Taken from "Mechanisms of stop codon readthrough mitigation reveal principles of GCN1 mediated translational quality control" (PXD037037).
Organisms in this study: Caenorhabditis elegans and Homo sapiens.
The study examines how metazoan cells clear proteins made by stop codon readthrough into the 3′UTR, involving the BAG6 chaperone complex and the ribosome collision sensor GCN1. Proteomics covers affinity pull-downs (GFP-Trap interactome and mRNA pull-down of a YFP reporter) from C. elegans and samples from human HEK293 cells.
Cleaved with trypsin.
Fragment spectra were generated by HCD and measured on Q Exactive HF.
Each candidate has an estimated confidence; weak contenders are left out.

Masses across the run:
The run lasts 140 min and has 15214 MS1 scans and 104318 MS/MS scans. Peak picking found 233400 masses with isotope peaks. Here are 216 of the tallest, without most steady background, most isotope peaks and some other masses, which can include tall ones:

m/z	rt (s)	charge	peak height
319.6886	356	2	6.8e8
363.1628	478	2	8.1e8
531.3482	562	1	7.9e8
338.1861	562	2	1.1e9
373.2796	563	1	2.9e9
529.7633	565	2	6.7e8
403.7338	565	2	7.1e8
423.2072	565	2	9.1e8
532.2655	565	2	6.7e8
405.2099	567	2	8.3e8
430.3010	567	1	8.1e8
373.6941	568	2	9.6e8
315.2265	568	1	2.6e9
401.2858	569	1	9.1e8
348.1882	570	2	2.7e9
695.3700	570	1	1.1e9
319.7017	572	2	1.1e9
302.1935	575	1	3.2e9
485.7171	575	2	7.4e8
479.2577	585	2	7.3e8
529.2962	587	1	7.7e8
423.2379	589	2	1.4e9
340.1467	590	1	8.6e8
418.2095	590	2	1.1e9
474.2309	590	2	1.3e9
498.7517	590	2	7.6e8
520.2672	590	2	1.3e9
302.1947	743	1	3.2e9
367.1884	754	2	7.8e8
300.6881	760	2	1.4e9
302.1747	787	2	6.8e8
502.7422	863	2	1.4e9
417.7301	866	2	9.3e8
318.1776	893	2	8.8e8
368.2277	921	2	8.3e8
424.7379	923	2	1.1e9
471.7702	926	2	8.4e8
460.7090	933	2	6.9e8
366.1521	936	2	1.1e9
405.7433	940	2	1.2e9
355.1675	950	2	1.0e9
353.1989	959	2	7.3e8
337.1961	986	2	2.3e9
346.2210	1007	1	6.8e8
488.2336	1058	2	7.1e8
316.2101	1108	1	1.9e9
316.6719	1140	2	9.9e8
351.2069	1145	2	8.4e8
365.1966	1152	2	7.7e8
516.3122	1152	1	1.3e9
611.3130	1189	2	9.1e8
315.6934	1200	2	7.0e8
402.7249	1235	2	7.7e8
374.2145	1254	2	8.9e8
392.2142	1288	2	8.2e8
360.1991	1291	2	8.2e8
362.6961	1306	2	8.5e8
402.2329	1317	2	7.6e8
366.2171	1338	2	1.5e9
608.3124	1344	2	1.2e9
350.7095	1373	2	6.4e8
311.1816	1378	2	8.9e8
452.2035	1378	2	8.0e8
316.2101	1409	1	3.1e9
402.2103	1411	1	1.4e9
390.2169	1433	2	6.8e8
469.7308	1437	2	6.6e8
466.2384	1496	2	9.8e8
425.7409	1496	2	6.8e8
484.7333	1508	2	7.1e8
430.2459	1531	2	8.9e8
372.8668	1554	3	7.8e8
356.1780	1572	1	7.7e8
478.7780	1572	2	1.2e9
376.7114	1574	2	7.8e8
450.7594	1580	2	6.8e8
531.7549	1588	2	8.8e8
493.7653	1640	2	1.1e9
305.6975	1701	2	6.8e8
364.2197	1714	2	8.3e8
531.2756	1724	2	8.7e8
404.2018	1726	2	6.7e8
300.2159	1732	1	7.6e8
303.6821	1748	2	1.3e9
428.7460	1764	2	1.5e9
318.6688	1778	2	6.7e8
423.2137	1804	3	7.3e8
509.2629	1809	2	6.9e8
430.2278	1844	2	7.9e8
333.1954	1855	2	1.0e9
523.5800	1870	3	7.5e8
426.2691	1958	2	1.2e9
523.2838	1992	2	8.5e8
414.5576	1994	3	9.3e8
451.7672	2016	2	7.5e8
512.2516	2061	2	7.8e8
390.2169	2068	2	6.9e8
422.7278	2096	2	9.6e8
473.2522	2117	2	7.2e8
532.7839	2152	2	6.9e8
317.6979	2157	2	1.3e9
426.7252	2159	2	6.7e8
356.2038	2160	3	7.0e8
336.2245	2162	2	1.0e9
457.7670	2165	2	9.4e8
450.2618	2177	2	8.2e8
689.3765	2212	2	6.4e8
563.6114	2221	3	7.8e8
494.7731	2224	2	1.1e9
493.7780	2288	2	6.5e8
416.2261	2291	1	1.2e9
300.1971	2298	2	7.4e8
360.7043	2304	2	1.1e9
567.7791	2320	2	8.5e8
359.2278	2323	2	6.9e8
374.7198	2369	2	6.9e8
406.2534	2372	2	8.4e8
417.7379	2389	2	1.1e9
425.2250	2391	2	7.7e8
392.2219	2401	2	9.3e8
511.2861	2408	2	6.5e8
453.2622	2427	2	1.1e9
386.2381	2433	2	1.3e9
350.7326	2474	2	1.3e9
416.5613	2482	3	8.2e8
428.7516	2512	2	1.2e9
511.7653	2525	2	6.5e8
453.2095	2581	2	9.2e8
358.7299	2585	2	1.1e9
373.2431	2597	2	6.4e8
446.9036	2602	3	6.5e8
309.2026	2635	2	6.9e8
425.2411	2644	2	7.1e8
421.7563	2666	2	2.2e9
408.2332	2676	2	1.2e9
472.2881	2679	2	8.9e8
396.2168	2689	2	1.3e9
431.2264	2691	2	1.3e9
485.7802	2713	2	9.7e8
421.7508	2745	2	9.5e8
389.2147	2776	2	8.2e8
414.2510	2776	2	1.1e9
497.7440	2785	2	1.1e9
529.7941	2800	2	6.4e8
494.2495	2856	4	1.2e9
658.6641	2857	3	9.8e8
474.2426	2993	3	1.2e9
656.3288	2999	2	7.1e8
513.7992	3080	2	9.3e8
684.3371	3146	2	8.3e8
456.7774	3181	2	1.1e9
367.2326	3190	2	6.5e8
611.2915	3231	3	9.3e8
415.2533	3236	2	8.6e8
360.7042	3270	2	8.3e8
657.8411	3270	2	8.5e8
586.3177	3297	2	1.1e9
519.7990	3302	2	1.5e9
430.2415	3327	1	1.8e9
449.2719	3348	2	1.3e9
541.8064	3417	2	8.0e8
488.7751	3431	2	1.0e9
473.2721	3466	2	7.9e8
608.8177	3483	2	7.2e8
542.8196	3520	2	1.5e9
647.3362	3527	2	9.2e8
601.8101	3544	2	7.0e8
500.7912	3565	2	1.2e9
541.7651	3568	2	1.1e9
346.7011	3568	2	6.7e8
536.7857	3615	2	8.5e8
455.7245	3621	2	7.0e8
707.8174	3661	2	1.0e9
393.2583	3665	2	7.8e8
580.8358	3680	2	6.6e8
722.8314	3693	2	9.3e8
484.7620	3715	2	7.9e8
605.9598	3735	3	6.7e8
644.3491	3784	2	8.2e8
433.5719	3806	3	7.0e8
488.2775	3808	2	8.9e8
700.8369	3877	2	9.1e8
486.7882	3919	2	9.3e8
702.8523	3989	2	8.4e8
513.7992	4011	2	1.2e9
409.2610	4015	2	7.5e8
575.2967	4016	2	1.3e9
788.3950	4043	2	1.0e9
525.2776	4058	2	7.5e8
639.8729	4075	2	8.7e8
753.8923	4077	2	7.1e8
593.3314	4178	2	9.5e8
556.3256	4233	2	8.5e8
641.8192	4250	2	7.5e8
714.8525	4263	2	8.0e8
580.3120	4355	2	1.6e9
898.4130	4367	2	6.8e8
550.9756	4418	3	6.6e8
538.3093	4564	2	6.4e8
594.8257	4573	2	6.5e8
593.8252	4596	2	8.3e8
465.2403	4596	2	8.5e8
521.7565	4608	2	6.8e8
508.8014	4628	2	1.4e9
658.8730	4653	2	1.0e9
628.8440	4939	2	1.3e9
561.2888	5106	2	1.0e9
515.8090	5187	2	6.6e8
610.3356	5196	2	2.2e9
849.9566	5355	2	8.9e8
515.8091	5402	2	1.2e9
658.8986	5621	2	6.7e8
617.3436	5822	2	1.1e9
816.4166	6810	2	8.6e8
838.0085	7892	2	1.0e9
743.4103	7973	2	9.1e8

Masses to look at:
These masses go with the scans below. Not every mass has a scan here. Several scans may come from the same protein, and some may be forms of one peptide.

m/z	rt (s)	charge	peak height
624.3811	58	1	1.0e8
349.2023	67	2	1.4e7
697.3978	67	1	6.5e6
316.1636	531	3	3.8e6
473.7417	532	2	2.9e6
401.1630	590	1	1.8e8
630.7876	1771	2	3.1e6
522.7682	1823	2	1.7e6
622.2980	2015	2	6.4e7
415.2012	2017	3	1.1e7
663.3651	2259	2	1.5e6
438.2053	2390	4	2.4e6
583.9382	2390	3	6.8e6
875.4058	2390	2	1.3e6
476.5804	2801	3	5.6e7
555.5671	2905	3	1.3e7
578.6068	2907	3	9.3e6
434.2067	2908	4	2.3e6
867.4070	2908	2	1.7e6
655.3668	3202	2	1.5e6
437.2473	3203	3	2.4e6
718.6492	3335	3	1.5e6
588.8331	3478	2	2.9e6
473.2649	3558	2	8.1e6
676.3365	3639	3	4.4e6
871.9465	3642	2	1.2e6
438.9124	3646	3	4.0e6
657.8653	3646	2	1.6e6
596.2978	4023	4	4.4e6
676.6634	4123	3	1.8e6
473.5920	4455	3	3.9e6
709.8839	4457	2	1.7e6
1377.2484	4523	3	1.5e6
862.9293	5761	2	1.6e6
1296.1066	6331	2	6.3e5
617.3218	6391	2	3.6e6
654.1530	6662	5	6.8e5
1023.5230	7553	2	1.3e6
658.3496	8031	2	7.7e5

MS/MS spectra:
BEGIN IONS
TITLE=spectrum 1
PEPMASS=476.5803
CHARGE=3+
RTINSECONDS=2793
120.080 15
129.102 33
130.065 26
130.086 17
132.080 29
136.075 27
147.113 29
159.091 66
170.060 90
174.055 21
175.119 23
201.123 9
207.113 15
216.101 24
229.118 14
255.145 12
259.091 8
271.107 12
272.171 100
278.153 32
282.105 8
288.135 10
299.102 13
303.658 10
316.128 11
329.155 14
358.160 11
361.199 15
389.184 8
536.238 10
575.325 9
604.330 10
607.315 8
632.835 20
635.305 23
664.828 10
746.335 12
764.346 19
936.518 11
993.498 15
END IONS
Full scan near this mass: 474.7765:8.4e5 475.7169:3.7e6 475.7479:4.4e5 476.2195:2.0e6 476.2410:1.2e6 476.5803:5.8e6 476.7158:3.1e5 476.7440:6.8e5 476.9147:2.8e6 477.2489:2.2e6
Best match: VN(deam)GRPLEM(ox)IEPR
Est. probability: 0.60
Matched peaks: [(175.119, "y1"), (255.145, "y2-NH3"), (272.171, "y2"), (575.325, "y10-CH4SO²⁺"), (607.315, "y10²⁺"), (632.835, "y11-CH4SO²⁺"), (664.828, "y11²⁺"), (936.518, "y8-CH4SO")]

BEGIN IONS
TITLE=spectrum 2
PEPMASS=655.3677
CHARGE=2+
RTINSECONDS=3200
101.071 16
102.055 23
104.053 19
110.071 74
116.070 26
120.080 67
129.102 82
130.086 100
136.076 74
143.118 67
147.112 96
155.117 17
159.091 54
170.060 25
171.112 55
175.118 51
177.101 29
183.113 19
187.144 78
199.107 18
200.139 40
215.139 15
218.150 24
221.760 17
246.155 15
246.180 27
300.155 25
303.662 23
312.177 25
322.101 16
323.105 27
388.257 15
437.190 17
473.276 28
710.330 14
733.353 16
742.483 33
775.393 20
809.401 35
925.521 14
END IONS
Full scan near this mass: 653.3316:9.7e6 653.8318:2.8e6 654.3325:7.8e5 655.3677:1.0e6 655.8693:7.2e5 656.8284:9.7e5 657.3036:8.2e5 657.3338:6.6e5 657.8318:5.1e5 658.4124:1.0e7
Best match: AVEMHAAVIAAVK
Est. probability: 0.99
Matched peaks: [(102.055, "immonium E"), (104.053, "immonium M"), (110.071, "immonium H"), (129.102, "y1-H2O"), (130.086, "y1-NH3"), (143.118, "a2"), (147.112, "y1"), (171.112, "b2"), (246.180, "y2"), (300.155, "b3"), (388.257, "y4"), (710.330, "b7"), (742.483, "y8"), (809.401, "b8")]

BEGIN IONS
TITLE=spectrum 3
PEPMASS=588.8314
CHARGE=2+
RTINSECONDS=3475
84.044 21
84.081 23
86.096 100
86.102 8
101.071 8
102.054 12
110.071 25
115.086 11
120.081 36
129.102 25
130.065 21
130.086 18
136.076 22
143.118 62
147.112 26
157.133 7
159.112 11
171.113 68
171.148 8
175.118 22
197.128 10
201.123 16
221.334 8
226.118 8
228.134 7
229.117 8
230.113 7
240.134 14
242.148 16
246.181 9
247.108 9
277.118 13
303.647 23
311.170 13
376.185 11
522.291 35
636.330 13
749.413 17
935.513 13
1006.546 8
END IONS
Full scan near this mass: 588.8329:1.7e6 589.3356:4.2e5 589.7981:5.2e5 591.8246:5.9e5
Best match: VAASVLNP(ox)YVK
Est. probability: 0.75
Matched peaks: [(84.081, "immonium K-NH3"), (86.096, "immonium L/I"), (129.102, "y1-H2O"), (130.086, "y1-NH3"), (136.076, "immonium Y"), (143.118, "a2"), (147.112, "y1"), (171.113, "b2"), (228.134, "int(LN)"), (230.113, "int(AAS)"), (242.148, "b3"), (246.181, "y2"), (277.118, "int(P(ox)Y)"), (311.170, "b4-H2O"), (376.185, "int(P(ox)YV)"), (522.291, "y4"), (636.330, "y5"), (749.413, "y6"), (935.513, "y8"), (1006.546, "y9")]

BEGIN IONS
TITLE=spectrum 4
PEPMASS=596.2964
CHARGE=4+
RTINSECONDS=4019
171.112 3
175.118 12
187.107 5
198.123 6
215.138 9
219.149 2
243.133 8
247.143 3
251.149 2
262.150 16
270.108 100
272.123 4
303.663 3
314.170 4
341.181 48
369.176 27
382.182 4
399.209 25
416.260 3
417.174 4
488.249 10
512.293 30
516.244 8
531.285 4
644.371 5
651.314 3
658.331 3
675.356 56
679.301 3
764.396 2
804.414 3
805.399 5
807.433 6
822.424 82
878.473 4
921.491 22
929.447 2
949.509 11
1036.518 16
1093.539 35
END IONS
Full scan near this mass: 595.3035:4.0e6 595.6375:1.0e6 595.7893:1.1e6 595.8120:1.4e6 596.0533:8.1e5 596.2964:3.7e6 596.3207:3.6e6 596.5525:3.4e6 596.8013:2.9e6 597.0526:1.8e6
Best match: MMIPDC(cam)QRRLEAAYLDLQR as its M+3 isotope
Est. probability: 0.85
Matched peaks: [(175.118, "y1"), (416.260, "y3"), (531.285, "y4"), (644.371, "y5"), (651.314, "b10²⁺"), (807.433, "y6"), (878.473, "y7"), (949.509, "y8")]

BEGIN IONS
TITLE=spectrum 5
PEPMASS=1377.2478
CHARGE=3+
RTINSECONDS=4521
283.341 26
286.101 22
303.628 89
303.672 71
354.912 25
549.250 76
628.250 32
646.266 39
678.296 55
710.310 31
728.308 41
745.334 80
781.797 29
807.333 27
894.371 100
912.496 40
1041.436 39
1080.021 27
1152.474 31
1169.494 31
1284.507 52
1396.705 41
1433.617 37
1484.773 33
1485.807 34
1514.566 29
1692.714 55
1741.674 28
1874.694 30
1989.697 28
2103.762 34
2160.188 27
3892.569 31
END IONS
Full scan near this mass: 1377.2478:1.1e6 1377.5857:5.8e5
Best match: VESSENVPSPTHPPVVINAADDDEDDDDQFSEEGDETK as its M+1 isotope
Est. probability: 0.90
Matched peaks: [(549.250, "y5"), (628.250, "b6-H2O"), (646.266, "b6"), (678.296, "y6"), (728.308, "b7-NH3"), (745.334, "b7"), (807.333, "y7"), (894.371, "y8"), (1041.436, "y9"), (1152.474, "y10-NH3"), (1169.494, "y10"), (1284.507, "y11"), (1514.566, "y13"), (1692.714, "y31²⁺"), (2103.762, "y18")]

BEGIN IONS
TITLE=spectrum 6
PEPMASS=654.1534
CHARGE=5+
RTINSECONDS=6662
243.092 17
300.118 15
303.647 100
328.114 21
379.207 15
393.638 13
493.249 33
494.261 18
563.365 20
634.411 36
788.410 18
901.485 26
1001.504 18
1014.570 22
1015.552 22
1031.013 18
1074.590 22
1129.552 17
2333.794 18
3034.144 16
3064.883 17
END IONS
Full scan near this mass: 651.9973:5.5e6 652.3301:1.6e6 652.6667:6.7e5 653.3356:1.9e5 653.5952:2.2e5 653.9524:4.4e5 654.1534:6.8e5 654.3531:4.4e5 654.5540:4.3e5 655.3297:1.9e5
Best match: AVHANPPTLLLPVAHM(ox)LEVGDPDDLAFLRK as its M+1 isotope
Est. probability: 0.85
Matched peaks: [(328.114, "int(DPD)"), (379.207, "b4"), (493.249, "b5"), (563.365, "y4"), (788.410, "b8"), (901.485, "b9"), (1014.570, "b10"), (1074.590, "y9")]

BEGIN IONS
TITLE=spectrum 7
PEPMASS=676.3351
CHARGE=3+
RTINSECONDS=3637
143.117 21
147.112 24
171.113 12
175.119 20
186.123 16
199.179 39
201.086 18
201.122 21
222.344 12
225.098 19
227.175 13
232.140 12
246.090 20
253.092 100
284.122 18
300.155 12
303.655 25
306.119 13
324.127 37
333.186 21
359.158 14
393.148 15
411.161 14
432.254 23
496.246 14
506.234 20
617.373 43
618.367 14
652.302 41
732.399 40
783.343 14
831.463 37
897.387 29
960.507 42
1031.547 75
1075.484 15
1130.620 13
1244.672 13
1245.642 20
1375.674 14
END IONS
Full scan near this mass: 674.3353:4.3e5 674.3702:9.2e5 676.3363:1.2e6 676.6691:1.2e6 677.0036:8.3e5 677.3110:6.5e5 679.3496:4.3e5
Best match: DHASIQMNVAEVDK(cam)VTGR
Est. probability: 0.90
Matched peaks: [(143.117, "int(VA-CO)"), (171.113, "int(VA)"), (175.119, "y1"), (201.086, "int(AE)"), (201.122, "int(SI)"), (225.098, "a2"), (232.140, "y2"), (246.090, "int(MN)"), (253.092, "b2"), (300.155, "int(VAE)"), (306.119, "b3-H2O"), (324.127, "b3"), (333.186, "y3"), (393.148, "b4-H2O"), (411.161, "b4"), (432.254, "y4"), (506.234, "b5-H2O"), (617.373, "y5"), (652.302, "b6"), (732.399, "y6"), (783.343, "b7"), (831.463, "y7"), (897.387, "b8"), (960.507, "y8"), (1031.547, "y9"), (1130.620, "y10")]

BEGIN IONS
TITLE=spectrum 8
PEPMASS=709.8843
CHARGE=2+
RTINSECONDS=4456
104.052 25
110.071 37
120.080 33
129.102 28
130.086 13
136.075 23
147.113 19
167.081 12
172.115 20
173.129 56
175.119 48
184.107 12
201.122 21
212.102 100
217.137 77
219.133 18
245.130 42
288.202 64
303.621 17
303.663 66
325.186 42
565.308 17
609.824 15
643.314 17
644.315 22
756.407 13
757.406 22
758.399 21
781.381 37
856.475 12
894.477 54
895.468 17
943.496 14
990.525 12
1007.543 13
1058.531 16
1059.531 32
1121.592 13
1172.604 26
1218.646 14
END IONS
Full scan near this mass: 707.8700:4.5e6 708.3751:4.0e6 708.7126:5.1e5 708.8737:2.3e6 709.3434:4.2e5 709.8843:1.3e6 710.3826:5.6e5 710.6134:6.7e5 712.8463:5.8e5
Best match: SLPNILTDDRFK
Est. probability: 0.99
Matched peaks: [(120.080, "immonium F"), (129.102, "y1-H2O"), (130.086, "y1-NH3"), (147.113, "y1"), (173.129, "a2"), (201.122, "b2"), (325.186, "int(LPN)"), (565.308, "y4"), (609.824, "y10²⁺"), (781.381, "y6"), (990.525, "y8-NH3"), (1007.543, "y8"), (1121.592, "y9"), (1218.646, "y10")]

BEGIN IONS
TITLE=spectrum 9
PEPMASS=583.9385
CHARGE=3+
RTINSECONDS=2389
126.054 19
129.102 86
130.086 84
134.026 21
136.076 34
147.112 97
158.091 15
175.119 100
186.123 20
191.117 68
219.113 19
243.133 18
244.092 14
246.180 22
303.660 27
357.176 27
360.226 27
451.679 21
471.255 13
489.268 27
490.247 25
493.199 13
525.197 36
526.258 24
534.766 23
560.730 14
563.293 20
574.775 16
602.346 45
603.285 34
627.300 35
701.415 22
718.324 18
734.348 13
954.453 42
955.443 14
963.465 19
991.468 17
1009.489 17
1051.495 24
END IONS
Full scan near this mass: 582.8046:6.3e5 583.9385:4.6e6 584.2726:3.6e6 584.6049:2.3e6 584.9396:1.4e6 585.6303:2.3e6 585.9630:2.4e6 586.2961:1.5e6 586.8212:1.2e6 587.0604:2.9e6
Best match: AFDRHC(cam)N(deam)M(ox)VLENVK
Est. probability: 0.95
Matched peaks: [(129.102, "y1-H2O"), (130.086, "y1-NH3"), (147.112, "y1"), (191.117, "a2"), (219.113, "b2"), (243.133, "int(LE)"), (244.092, "int(EN)"), (246.180, "y2"), (357.176, "int(LEN)"), (360.226, "y3"), (451.679, "b7²⁺"), (471.255, "y4-H2O"), (489.268, "y4"), (490.247, "b4"), (525.197, "b8²⁺"), (602.346, "y5"), (627.300, "b5"), (701.415, "y6"), (963.465, "y8")]

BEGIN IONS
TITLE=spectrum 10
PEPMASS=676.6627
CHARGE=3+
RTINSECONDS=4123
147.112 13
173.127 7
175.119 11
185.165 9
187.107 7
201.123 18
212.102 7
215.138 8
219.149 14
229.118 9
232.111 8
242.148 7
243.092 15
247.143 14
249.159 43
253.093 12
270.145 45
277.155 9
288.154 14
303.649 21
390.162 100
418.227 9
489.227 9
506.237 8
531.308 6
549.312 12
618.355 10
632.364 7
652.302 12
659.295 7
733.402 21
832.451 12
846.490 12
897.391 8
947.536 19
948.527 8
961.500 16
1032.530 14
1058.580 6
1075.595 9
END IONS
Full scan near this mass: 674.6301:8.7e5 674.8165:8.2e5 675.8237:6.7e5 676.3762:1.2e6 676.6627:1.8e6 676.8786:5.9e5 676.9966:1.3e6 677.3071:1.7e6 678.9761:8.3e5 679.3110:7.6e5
Best match: DHASIQMNVAEVDK(cm)VTGR
Est. probability: 0.35
Matched peaks: [(175.119, "y1"), (253.093, "b2"), (506.237, "b5-H2O"), (618.355, "y5"), (652.302, "b6"), (832.451, "y7"), (897.391, "b8"), (961.500, "y8"), (1032.530, "y9")]

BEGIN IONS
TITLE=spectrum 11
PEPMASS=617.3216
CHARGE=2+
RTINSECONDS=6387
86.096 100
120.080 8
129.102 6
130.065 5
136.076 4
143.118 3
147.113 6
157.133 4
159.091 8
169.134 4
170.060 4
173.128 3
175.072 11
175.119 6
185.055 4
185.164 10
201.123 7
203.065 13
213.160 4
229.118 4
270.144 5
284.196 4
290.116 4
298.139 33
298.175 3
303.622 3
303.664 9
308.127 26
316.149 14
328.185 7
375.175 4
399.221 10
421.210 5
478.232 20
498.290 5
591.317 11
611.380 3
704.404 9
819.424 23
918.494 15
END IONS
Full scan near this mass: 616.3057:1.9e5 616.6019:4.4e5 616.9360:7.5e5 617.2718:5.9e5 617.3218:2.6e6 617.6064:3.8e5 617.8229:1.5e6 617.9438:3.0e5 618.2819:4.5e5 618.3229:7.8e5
Best match: LDSVDM(ox)LLPSK
Est. probability: 0.98
Matched peaks: [(86.096, "immonium L/I"), (129.102, "y1-H2O"), (147.113, "y1"), (175.072, "int(DS-CO)"), (185.055, "int(DS-H2O)"), (201.123, "a2"), (203.065, "int(DS)"), (229.118, "b2"), (298.139, "b3-H2O"), (298.175, "int(LPS)"), (316.149, "b3"), (704.404, "y6"), (819.424, "y7"), (918.494, "y8")]

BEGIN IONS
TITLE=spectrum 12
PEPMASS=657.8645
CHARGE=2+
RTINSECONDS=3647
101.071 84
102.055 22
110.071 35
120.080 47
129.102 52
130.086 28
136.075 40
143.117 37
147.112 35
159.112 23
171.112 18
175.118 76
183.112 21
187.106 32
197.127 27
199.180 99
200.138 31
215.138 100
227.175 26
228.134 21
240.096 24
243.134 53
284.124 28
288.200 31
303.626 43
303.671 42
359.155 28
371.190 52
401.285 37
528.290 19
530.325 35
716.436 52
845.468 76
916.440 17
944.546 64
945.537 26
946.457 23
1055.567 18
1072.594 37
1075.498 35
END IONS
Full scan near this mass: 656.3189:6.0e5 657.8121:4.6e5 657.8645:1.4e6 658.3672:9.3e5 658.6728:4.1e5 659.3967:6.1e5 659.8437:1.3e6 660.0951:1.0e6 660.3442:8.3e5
Best match: LEQVEK(cm)ELLR
Est. probability: 0.75
Matched peaks: [(101.071, "immonium Q"), (102.055, "immonium E"), (175.118, "y1"), (199.180, "int(LL-CO)"), (200.138, "int(QV-CO)"), (215.138, "a2"), (227.175, "int(LL)"), (228.134, "int(QV)"), (243.134, "b2"), (288.200, "y2"), (371.190, "b3"), (401.285, "y3"), (528.290, "y8-NH3²⁺"), (530.325, "y4"), (845.468, "y6"), (944.546, "y7"), (1055.567, "y8-NH3"), (1072.594, "y8")]

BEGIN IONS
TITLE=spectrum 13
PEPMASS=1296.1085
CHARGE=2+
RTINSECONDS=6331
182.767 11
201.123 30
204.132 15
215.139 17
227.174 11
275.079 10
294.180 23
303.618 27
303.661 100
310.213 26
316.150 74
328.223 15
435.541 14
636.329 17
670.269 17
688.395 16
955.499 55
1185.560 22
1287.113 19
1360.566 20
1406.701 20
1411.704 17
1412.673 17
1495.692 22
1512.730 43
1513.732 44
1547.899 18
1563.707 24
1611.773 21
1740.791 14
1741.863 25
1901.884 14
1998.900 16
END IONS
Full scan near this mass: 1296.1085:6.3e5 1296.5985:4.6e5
Best match: SLDLFNC(cam)EVTNLN(deam)DYRENVFK
Est. probability: 0.70
Also possible: SLDLFNC(cam)EVTN(deam)LNDYRENVFK, probability 0.10; SLDLFNC(cam)EVTNLNDYR(cit)ENVFK, probability 0.10
Matched peaks, assuming the first: [(201.123, "b2"), (275.079, "int(NC(cam))"), (294.180, "y2"), (316.150, "b3"), (636.329, "y5"), (955.499, "y7"), (1185.560, "y9"), (1287.113, "prec-H2O²⁺"), (1412.673, "y11"), (1495.692, "y12-H2O"), (1513.732, "y12"), (1741.863, "y14"), (1901.884, "y15"), (1998.900, "y16-NH3")]

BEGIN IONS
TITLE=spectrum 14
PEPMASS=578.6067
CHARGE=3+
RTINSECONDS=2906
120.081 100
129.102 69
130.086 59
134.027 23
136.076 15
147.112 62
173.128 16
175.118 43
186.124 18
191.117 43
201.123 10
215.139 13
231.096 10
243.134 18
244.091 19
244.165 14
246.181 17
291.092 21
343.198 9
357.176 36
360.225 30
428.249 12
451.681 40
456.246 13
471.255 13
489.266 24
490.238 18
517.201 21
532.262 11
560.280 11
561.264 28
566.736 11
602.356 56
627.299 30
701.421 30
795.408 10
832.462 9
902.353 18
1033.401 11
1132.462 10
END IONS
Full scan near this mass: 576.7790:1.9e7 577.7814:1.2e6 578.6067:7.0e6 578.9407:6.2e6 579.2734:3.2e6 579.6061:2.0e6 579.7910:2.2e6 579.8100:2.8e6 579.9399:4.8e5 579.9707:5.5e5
Compared with scan 9, the neutral mass is about 16.00 Da lighter. Recurring here: scan 9's b5, b7²⁺, y1, y2, y3, y4, y5 and y6. Shifted by that mass, divided by the ion's charge: scan 9's b8²⁺ to 517.201.
Best match: AFDRHC(cam)N(deam)MVLENVK
Est. probability: 0.90
Matched peaks: [(120.081, "immonium F"), (129.102, "y1-H2O"), (130.086, "y1-NH3"), (147.112, "y1"), (191.117, "a2"), (215.139, "int(LE-CO)"), (243.134, "int(LE)"), (244.091, "int(EN)"), (246.181, "y2"), (343.198, "y3-NH3"), (357.176, "int(LEN)"), (360.225, "y3"), (451.681, "b7²⁺"), (456.246, "int(VLEN)"), (471.255, "y4-H2O"), (489.266, "y4"), (490.238, "b4"), (517.201, "b8²⁺"), (566.736, "b9²⁺"), (602.356, "y5"), (627.299, "b5"), (701.421, "y6"), (832.462, "y7"), (902.353, "b7"), (1033.401, "b8"), (1132.462, "b9")]

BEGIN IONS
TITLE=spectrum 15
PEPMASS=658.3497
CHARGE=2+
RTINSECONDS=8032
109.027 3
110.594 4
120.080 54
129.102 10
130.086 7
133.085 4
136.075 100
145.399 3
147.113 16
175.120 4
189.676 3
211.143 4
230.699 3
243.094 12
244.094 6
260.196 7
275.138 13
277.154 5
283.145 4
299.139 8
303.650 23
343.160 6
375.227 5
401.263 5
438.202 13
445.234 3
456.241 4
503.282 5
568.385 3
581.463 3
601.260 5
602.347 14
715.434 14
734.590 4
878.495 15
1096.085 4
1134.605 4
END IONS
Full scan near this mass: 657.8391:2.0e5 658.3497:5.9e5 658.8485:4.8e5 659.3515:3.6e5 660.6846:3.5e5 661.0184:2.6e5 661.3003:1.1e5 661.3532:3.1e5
Best match: (fo)-VFYYLVQDLK
Est. probability: 0.90
Matched peaks: [(120.080, "immonium F"), (129.102, "y1-H2O"), (130.086, "y1-NH3"), (136.075, "immonium Y"), (147.113, "y1"), (244.094, "int(QD)"), (260.196, "y2"), (275.138, "b2"), (277.154, "int(YL)"), (343.160, "int(VQD)"), (375.227, "y3"), (438.202, "b3"), (456.241, "int(LVQD)"), (503.282, "y4"), (601.260, "b4"), (602.347, "y5"), (715.434, "y6"), (878.495, "y7")]

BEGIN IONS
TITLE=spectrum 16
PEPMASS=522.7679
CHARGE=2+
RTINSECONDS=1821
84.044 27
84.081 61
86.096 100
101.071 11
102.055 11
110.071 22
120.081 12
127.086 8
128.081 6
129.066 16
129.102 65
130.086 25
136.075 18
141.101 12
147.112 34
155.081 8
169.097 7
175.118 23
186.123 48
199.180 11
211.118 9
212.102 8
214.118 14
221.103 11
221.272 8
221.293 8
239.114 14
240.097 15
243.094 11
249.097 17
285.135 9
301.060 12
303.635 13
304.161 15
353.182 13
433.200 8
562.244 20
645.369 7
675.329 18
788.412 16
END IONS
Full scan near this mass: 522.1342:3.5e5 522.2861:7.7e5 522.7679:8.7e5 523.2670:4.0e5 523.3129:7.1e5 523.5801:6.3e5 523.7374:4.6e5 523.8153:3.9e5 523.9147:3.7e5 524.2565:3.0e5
Best match: QQLLEEER
Est. probability: 0.99
Matched peaks: [(84.044, "immonium E-H2O"), (86.096, "immonium L/I"), (101.071, "a1"), (102.055, "immonium E"), (175.118, "y1"), (239.114, "b2-H2O"), (240.097, "b2-NH3"), (304.161, "y2"), (353.182, "b3-NH3"), (433.200, "y3"), (562.244, "y4"), (675.329, "y5"), (788.412, "y6")]

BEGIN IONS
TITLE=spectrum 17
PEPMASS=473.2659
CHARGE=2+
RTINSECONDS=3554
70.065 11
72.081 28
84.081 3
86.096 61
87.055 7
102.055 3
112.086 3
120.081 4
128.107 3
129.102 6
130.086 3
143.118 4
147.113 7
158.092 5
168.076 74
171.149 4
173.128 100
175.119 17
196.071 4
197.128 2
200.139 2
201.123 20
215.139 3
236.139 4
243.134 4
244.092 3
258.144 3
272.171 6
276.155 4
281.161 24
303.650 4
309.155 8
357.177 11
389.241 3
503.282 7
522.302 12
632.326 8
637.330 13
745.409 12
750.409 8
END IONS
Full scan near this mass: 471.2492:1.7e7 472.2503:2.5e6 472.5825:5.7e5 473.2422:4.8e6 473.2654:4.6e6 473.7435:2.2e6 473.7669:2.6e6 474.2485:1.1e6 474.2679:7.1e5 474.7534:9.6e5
Best match: LSLENLEK
Est. probability: 0.99
Matched peaks: [(84.081, "immonium K-NH3"), (86.096, "immonium L/I"), (87.055, "immonium N"), (102.055, "immonium E"), (129.102, "y1-H2O"), (130.086, "y1-NH3"), (147.113, "y1"), (173.128, "a2"), (201.123, "b2"), (215.139, "int(LE-CO)"), (243.134, "int(LE)"), (244.092, "int(EN)"), (258.144, "y2-H2O"), (276.155, "y2"), (357.177, "int(LEN)"), (389.241, "y3"), (503.282, "y4"), (632.326, "y5"), (745.409, "y6")]

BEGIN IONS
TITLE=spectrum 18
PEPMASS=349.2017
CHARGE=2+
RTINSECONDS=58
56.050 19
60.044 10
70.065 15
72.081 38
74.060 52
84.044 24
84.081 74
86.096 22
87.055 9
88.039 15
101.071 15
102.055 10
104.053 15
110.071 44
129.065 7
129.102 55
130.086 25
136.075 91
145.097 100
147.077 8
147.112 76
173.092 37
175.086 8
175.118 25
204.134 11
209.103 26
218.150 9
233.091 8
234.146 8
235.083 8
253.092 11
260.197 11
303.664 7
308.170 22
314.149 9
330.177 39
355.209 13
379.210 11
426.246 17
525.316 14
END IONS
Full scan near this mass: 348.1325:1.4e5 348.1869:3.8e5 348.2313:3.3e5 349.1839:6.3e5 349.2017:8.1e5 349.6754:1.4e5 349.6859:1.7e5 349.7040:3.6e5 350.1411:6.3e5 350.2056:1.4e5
Best match: TAVAHAK
Est. probability: 0.99
Matched peaks: [(72.081, "immonium V"), (74.060, "a1"), (84.081, "immonium K-NH3"), (110.071, "immonium H"), (129.102, "y1-H2O"), (130.086, "y1-NH3"), (145.097, "a2"), (147.112, "y1"), (173.092, "b2"), (209.103, "int(AH)"), (218.150, "y2"), (308.170, "int(VAH)"), (355.209, "y3"), (379.210, "int(AVAH)"), (426.246, "y4"), (525.316, "y5")]

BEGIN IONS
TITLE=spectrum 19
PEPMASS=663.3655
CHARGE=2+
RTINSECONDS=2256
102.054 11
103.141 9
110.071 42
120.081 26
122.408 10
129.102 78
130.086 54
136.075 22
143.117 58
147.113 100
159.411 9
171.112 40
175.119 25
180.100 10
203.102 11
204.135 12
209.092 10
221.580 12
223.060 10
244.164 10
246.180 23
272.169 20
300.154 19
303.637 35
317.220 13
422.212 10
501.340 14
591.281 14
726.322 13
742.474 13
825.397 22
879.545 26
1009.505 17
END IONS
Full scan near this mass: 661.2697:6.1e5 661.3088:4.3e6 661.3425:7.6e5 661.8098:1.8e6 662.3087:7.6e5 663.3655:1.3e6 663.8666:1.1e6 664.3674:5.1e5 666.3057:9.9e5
Compared with scan 2, the neutral mass is about 16.00 Da heavier. Shared peaks include that scan's b2, b3, y1, y2 and y8. Moved by the same mass: that scan's b7 to 726.322, b8 to 825.397.
Best match: AVEM(ox)HAAVIAAVK
Est. probability: 0.99
Matched peaks: [(102.054, "immonium E"), (110.071, "immonium H"), (129.102, "y1-H2O"), (130.086, "y1-NH3"), (143.117, "a2"), (147.113, "y1"), (171.112, "b2"), (246.180, "y2"), (300.154, "b3"), (317.220, "y3"), (501.340, "y5"), (726.322, "b7"), (742.474, "y8"), (825.397, "b8"), (879.545, "y9"), (1009.505, "b10")]

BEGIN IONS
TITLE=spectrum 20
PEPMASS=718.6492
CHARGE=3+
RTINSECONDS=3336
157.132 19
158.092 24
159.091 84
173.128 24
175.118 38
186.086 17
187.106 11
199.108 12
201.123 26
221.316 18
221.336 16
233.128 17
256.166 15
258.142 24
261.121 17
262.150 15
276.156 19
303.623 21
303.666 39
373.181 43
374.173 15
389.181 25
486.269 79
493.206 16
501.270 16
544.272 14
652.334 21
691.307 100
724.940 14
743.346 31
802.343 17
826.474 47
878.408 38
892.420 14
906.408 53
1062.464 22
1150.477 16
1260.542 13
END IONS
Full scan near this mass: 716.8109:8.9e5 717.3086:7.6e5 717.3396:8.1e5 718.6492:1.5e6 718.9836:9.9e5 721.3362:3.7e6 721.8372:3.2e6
Best match: RSEIPC(cam)YWENQPTGC(cam)Q(deam)K
Est. probability: 0.99
Matched peaks: [(159.091, "immonium W"), (199.108, "int(PT)"), (258.142, "y2-H2O"), (276.156, "y2"), (373.181, "b3"), (486.269, "b4"), (493.206, "y4"), (691.307, "y6"), (743.346, "b6"), (802.343, "y7-NH3"), (906.408, "b7"), (1062.464, "y9")]

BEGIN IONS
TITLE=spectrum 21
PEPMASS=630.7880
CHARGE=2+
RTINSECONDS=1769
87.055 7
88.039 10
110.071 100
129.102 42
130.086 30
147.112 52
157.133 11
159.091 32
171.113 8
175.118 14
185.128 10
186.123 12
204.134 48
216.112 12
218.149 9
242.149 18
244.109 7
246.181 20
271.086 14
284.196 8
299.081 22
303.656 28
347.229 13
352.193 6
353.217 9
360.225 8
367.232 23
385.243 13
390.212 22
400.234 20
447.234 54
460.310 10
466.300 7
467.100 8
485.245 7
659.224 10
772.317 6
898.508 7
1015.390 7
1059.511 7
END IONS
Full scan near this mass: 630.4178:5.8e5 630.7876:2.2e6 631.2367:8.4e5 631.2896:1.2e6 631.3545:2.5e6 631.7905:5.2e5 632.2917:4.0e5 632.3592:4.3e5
Best match: no reliable match

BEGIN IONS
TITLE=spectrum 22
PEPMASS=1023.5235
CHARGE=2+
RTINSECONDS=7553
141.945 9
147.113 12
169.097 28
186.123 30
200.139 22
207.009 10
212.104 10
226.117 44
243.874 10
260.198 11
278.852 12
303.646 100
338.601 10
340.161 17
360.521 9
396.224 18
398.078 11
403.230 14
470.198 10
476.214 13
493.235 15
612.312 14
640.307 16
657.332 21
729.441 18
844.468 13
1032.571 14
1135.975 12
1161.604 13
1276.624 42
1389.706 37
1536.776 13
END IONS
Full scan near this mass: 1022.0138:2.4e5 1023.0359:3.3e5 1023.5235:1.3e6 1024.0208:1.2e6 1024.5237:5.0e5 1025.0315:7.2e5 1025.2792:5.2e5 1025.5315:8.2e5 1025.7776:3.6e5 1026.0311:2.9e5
Best match: LGPQNFIDETSDIENLLK
Est. probability: 0.99
Matched peaks: [(147.113, "y1"), (260.198, "y2"), (340.161, "int(PQN)"), (396.224, "b4"), (493.235, "b5-NH3"), (640.307, "b6-NH3"), (657.332, "b6"), (729.441, "y6"), (844.468, "y7"), (1032.571, "y9"), (1161.604, "y10"), (1276.624, "y11"), (1389.706, "y12"), (1536.776, "y13")]

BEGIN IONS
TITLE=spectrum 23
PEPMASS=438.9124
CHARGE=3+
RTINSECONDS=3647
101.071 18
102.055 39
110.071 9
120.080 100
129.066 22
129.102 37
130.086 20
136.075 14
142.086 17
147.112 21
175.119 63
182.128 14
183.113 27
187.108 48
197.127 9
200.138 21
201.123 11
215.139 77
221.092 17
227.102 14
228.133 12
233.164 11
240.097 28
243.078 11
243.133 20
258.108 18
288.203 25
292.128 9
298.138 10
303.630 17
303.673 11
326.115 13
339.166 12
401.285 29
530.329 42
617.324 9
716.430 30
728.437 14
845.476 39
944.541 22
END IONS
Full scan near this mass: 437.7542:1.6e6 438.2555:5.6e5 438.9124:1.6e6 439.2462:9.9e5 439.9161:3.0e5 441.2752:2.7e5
Best match: LEQVEK(cm)ELLR
Est. probability: 0.75
Matched peaks: [(101.071, "immonium Q"), (102.055, "immonium E"), (175.119, "y1"), (215.139, "a2"), (243.133, "b2"), (288.203, "y2"), (401.285, "y3"), (530.329, "y4"), (716.430, "y5"), (845.476, "y6"), (944.541, "y7")]

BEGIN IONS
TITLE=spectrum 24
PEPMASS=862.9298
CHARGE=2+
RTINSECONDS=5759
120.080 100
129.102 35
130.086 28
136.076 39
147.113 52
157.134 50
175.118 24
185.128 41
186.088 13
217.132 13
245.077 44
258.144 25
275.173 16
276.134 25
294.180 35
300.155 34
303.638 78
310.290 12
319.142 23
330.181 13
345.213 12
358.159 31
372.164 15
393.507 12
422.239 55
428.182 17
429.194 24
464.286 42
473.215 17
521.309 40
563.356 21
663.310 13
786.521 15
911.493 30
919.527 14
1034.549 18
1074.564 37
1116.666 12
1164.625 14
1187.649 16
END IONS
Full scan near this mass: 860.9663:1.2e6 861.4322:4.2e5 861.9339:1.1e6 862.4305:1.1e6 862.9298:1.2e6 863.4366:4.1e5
Best match: unknown

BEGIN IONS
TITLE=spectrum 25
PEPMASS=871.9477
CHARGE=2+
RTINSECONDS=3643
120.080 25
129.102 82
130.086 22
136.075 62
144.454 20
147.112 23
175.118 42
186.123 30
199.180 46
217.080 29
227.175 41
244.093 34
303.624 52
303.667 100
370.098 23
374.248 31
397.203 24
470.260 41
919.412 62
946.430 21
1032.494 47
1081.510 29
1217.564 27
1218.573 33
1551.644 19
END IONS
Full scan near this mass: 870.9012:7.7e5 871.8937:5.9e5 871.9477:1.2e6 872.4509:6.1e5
Best match: LLQDLQLGDEEDARK
Est. probability: 0.90
Matched peaks: [(129.102, "y1-H2O"), (130.086, "y1-NH3"), (147.112, "y1"), (199.180, "a2"), (227.175, "b2"), (374.248, "y3"), (470.260, "b4"), (919.412, "y8"), (1032.494, "y9")]

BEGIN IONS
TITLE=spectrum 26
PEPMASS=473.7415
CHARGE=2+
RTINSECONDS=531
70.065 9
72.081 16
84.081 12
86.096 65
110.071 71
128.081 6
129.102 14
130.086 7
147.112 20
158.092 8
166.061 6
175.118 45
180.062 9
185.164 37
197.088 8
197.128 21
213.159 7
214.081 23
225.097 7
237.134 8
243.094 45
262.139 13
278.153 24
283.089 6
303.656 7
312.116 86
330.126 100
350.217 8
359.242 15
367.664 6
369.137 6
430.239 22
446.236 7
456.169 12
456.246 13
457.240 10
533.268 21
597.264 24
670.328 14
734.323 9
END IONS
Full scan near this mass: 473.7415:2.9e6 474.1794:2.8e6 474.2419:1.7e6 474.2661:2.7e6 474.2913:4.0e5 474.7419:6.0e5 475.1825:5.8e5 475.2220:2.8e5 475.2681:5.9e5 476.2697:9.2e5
Best match: IVHSSM(ox)TR
Est. probability: 0.90
Matched peaks: [(72.081, "immonium V"), (86.096, "immonium L/I"), (110.071, "immonium H"), (158.092, "y1-NH3"), (175.118, "y1"), (185.164, "a2"), (213.159, "b2"), (350.217, "b3"), (367.664, "y6²⁺"), (446.236, "y4-CH4SO"), (533.268, "y5-CH4SO"), (597.264, "y5"), (670.328, "y6-CH4SO"), (734.323, "y6")]

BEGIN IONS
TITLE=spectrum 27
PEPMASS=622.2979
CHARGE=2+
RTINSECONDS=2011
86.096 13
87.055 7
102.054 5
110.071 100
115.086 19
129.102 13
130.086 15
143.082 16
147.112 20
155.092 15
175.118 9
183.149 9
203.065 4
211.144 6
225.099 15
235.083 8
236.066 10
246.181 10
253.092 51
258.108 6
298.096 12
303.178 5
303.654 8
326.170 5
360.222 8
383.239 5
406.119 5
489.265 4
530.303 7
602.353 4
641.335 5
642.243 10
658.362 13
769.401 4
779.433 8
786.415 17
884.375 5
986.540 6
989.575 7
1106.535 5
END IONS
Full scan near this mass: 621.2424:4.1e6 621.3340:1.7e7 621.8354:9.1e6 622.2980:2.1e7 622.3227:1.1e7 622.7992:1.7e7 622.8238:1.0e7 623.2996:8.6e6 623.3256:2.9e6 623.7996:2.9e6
Relative to scan 14, this peptide measures about 490.22 Da lighter. The peaks in common include scan 14's y1, y2, y3, y4 and y5. Moved by the same mass: that scan's b9 to 642.243 (b5 here).
Best match: HC(cam)NMVLENVK
Est. probability: 0.99
Matched peaks: [(86.096, "immonium L/I"), (87.055, "immonium N"), (102.054, "immonium E"), (110.071, "immonium H"), (129.102, "y1-H2O"), (130.086, "y1-NH3"), (147.112, "y1"), (246.181, "y2"), (298.096, "b2"), (360.222, "y3"), (406.119, "int(C(cam)NM)"), (489.265, "y4"), (602.353, "y5"), (642.243, "b5"), (884.375, "b7"), (1106.535, "y9")]

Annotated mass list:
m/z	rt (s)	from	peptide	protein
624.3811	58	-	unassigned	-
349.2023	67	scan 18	TAVAHAK	MRPL22
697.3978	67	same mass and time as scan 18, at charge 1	TAVAHAK	MRPL22
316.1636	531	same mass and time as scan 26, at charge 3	IVHSSM(ox)TR	PGAM5
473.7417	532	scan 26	IVHSSM(ox)TR	PGAM5
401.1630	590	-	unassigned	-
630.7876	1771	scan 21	unassigned	-
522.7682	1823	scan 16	QQLLEEER	SLX9
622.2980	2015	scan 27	HC(cam)NMVLENVK	SNRPD2 (or a close relative)
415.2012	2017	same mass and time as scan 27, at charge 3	HC(cam)NMVLENVK	SNRPD2 (or a close relative)
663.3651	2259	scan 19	AVEM(ox)HAAVIAAVK	ZC3H11A
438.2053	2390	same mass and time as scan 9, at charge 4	AFDRHC(cam)N(deam)M(ox)VLENVK	SNRPD2 (or a close relative)
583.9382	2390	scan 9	AFDRHC(cam)N(deam)M(ox)VLENVK	SNRPD2 (or a close relative)
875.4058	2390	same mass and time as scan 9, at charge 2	AFDRHC(cam)N(deam)M(ox)VLENVK	SNRPD2 (or a close relative)
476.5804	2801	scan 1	VN(deam)GRPLEM(ox)IEPR (uncertain)	RPS16, if the peptide is right
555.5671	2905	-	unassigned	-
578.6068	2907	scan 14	AFDRHC(cam)N(deam)MVLENVK	SNRPD2 (or a close relative)
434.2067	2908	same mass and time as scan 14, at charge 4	AFDRHC(cam)N(deam)MVLENVK	SNRPD2 (or a close relative)
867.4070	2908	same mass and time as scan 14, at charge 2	AFDRHC(cam)N(deam)MVLENVK	SNRPD2 (or a close relative)
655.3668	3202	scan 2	AVEMHAAVIAAVK	ZC3H11A
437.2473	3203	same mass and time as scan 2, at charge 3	AVEMHAAVIAAVK	ZC3H11A
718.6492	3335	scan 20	RSEIPC(cam)YWENQPTGC(cam)Q(deam)K	ZC3H11A (or a close relative)
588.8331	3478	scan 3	VAASVLNP(ox)YVK (uncertain)	ATP5PO, if the peptide is right
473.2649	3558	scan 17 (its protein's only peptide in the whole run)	LSLENLEK	INPP5F (rests on one peptide)
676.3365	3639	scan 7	DHASIQMNVAEVDK(cam)VTGR	RPS21
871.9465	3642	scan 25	LLQDLQLGDEEDARK	BMS1
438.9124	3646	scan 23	LEQVEK(cm)ELLR (uncertain)	ATP5PO, if the peptide is right
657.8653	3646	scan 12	LEQVEK(cm)ELLR (uncertain)	ATP5PO, if the peptide is right
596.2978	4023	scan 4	MMIPDC(cam)QRRLEAAYLDLQR as its M+3 isotope	TBCA
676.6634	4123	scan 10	DHASIQMNVAEVDK(cm)VTGR (only a guess)	RPS21, if the peptide is right
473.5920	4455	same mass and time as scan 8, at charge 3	SLPNILTDDRFK	NOL10
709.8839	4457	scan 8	SLPNILTDDRFK	NOL10
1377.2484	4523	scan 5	VESSENVPSPTHPPVVINAADDDEDDDDQFSEEGDETK as its M+1 isotope	ZC3H11A
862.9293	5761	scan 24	unassigned	-
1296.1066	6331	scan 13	SLDLFNC(cam)EVTNLN(deam)DYRENVFK (site uncertain)	ANP32A
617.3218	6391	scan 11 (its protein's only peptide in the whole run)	LDSVDM(ox)LLPSK	DLGAP4 (rests on one peptide)
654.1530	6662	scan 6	AVHANPPTLLLPVAHM(ox)LEVGDPDDLAFLRK as its M+1 isotope	MOGS
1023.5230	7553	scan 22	LGPQNFIDETSDIENLLK	BMS1
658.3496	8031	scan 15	(fo)-VFYYLVQDLK	MAGOHB (or a close relative)

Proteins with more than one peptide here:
- Scans 2, 5, 19 and 20: 3 peptides of Zinc finger CCCH domain-containing protein 11A (ZC3H11A, O75152, Homo sapiens). These scans cover residues 61-77, 141-178 and 672-684 of its 810 residues. 1 of the peptides could also come from a close relative.
- Scans 9, 14 and 27: 2 peptides of Small nuclear ribonucleoprotein Sm D2 (SNRPD2, P62316, Homo sapiens). These scans cover residues 58-71 of its 118 residues. Each could also come from a close relative.
- Scans 22 and 25: 2 peptides of Ribosome biogenesis protein BMS1 homolog (BMS1, Q14692, Homo sapiens). These scans cover residues 25-39 and 629-646 of its 1282 residues.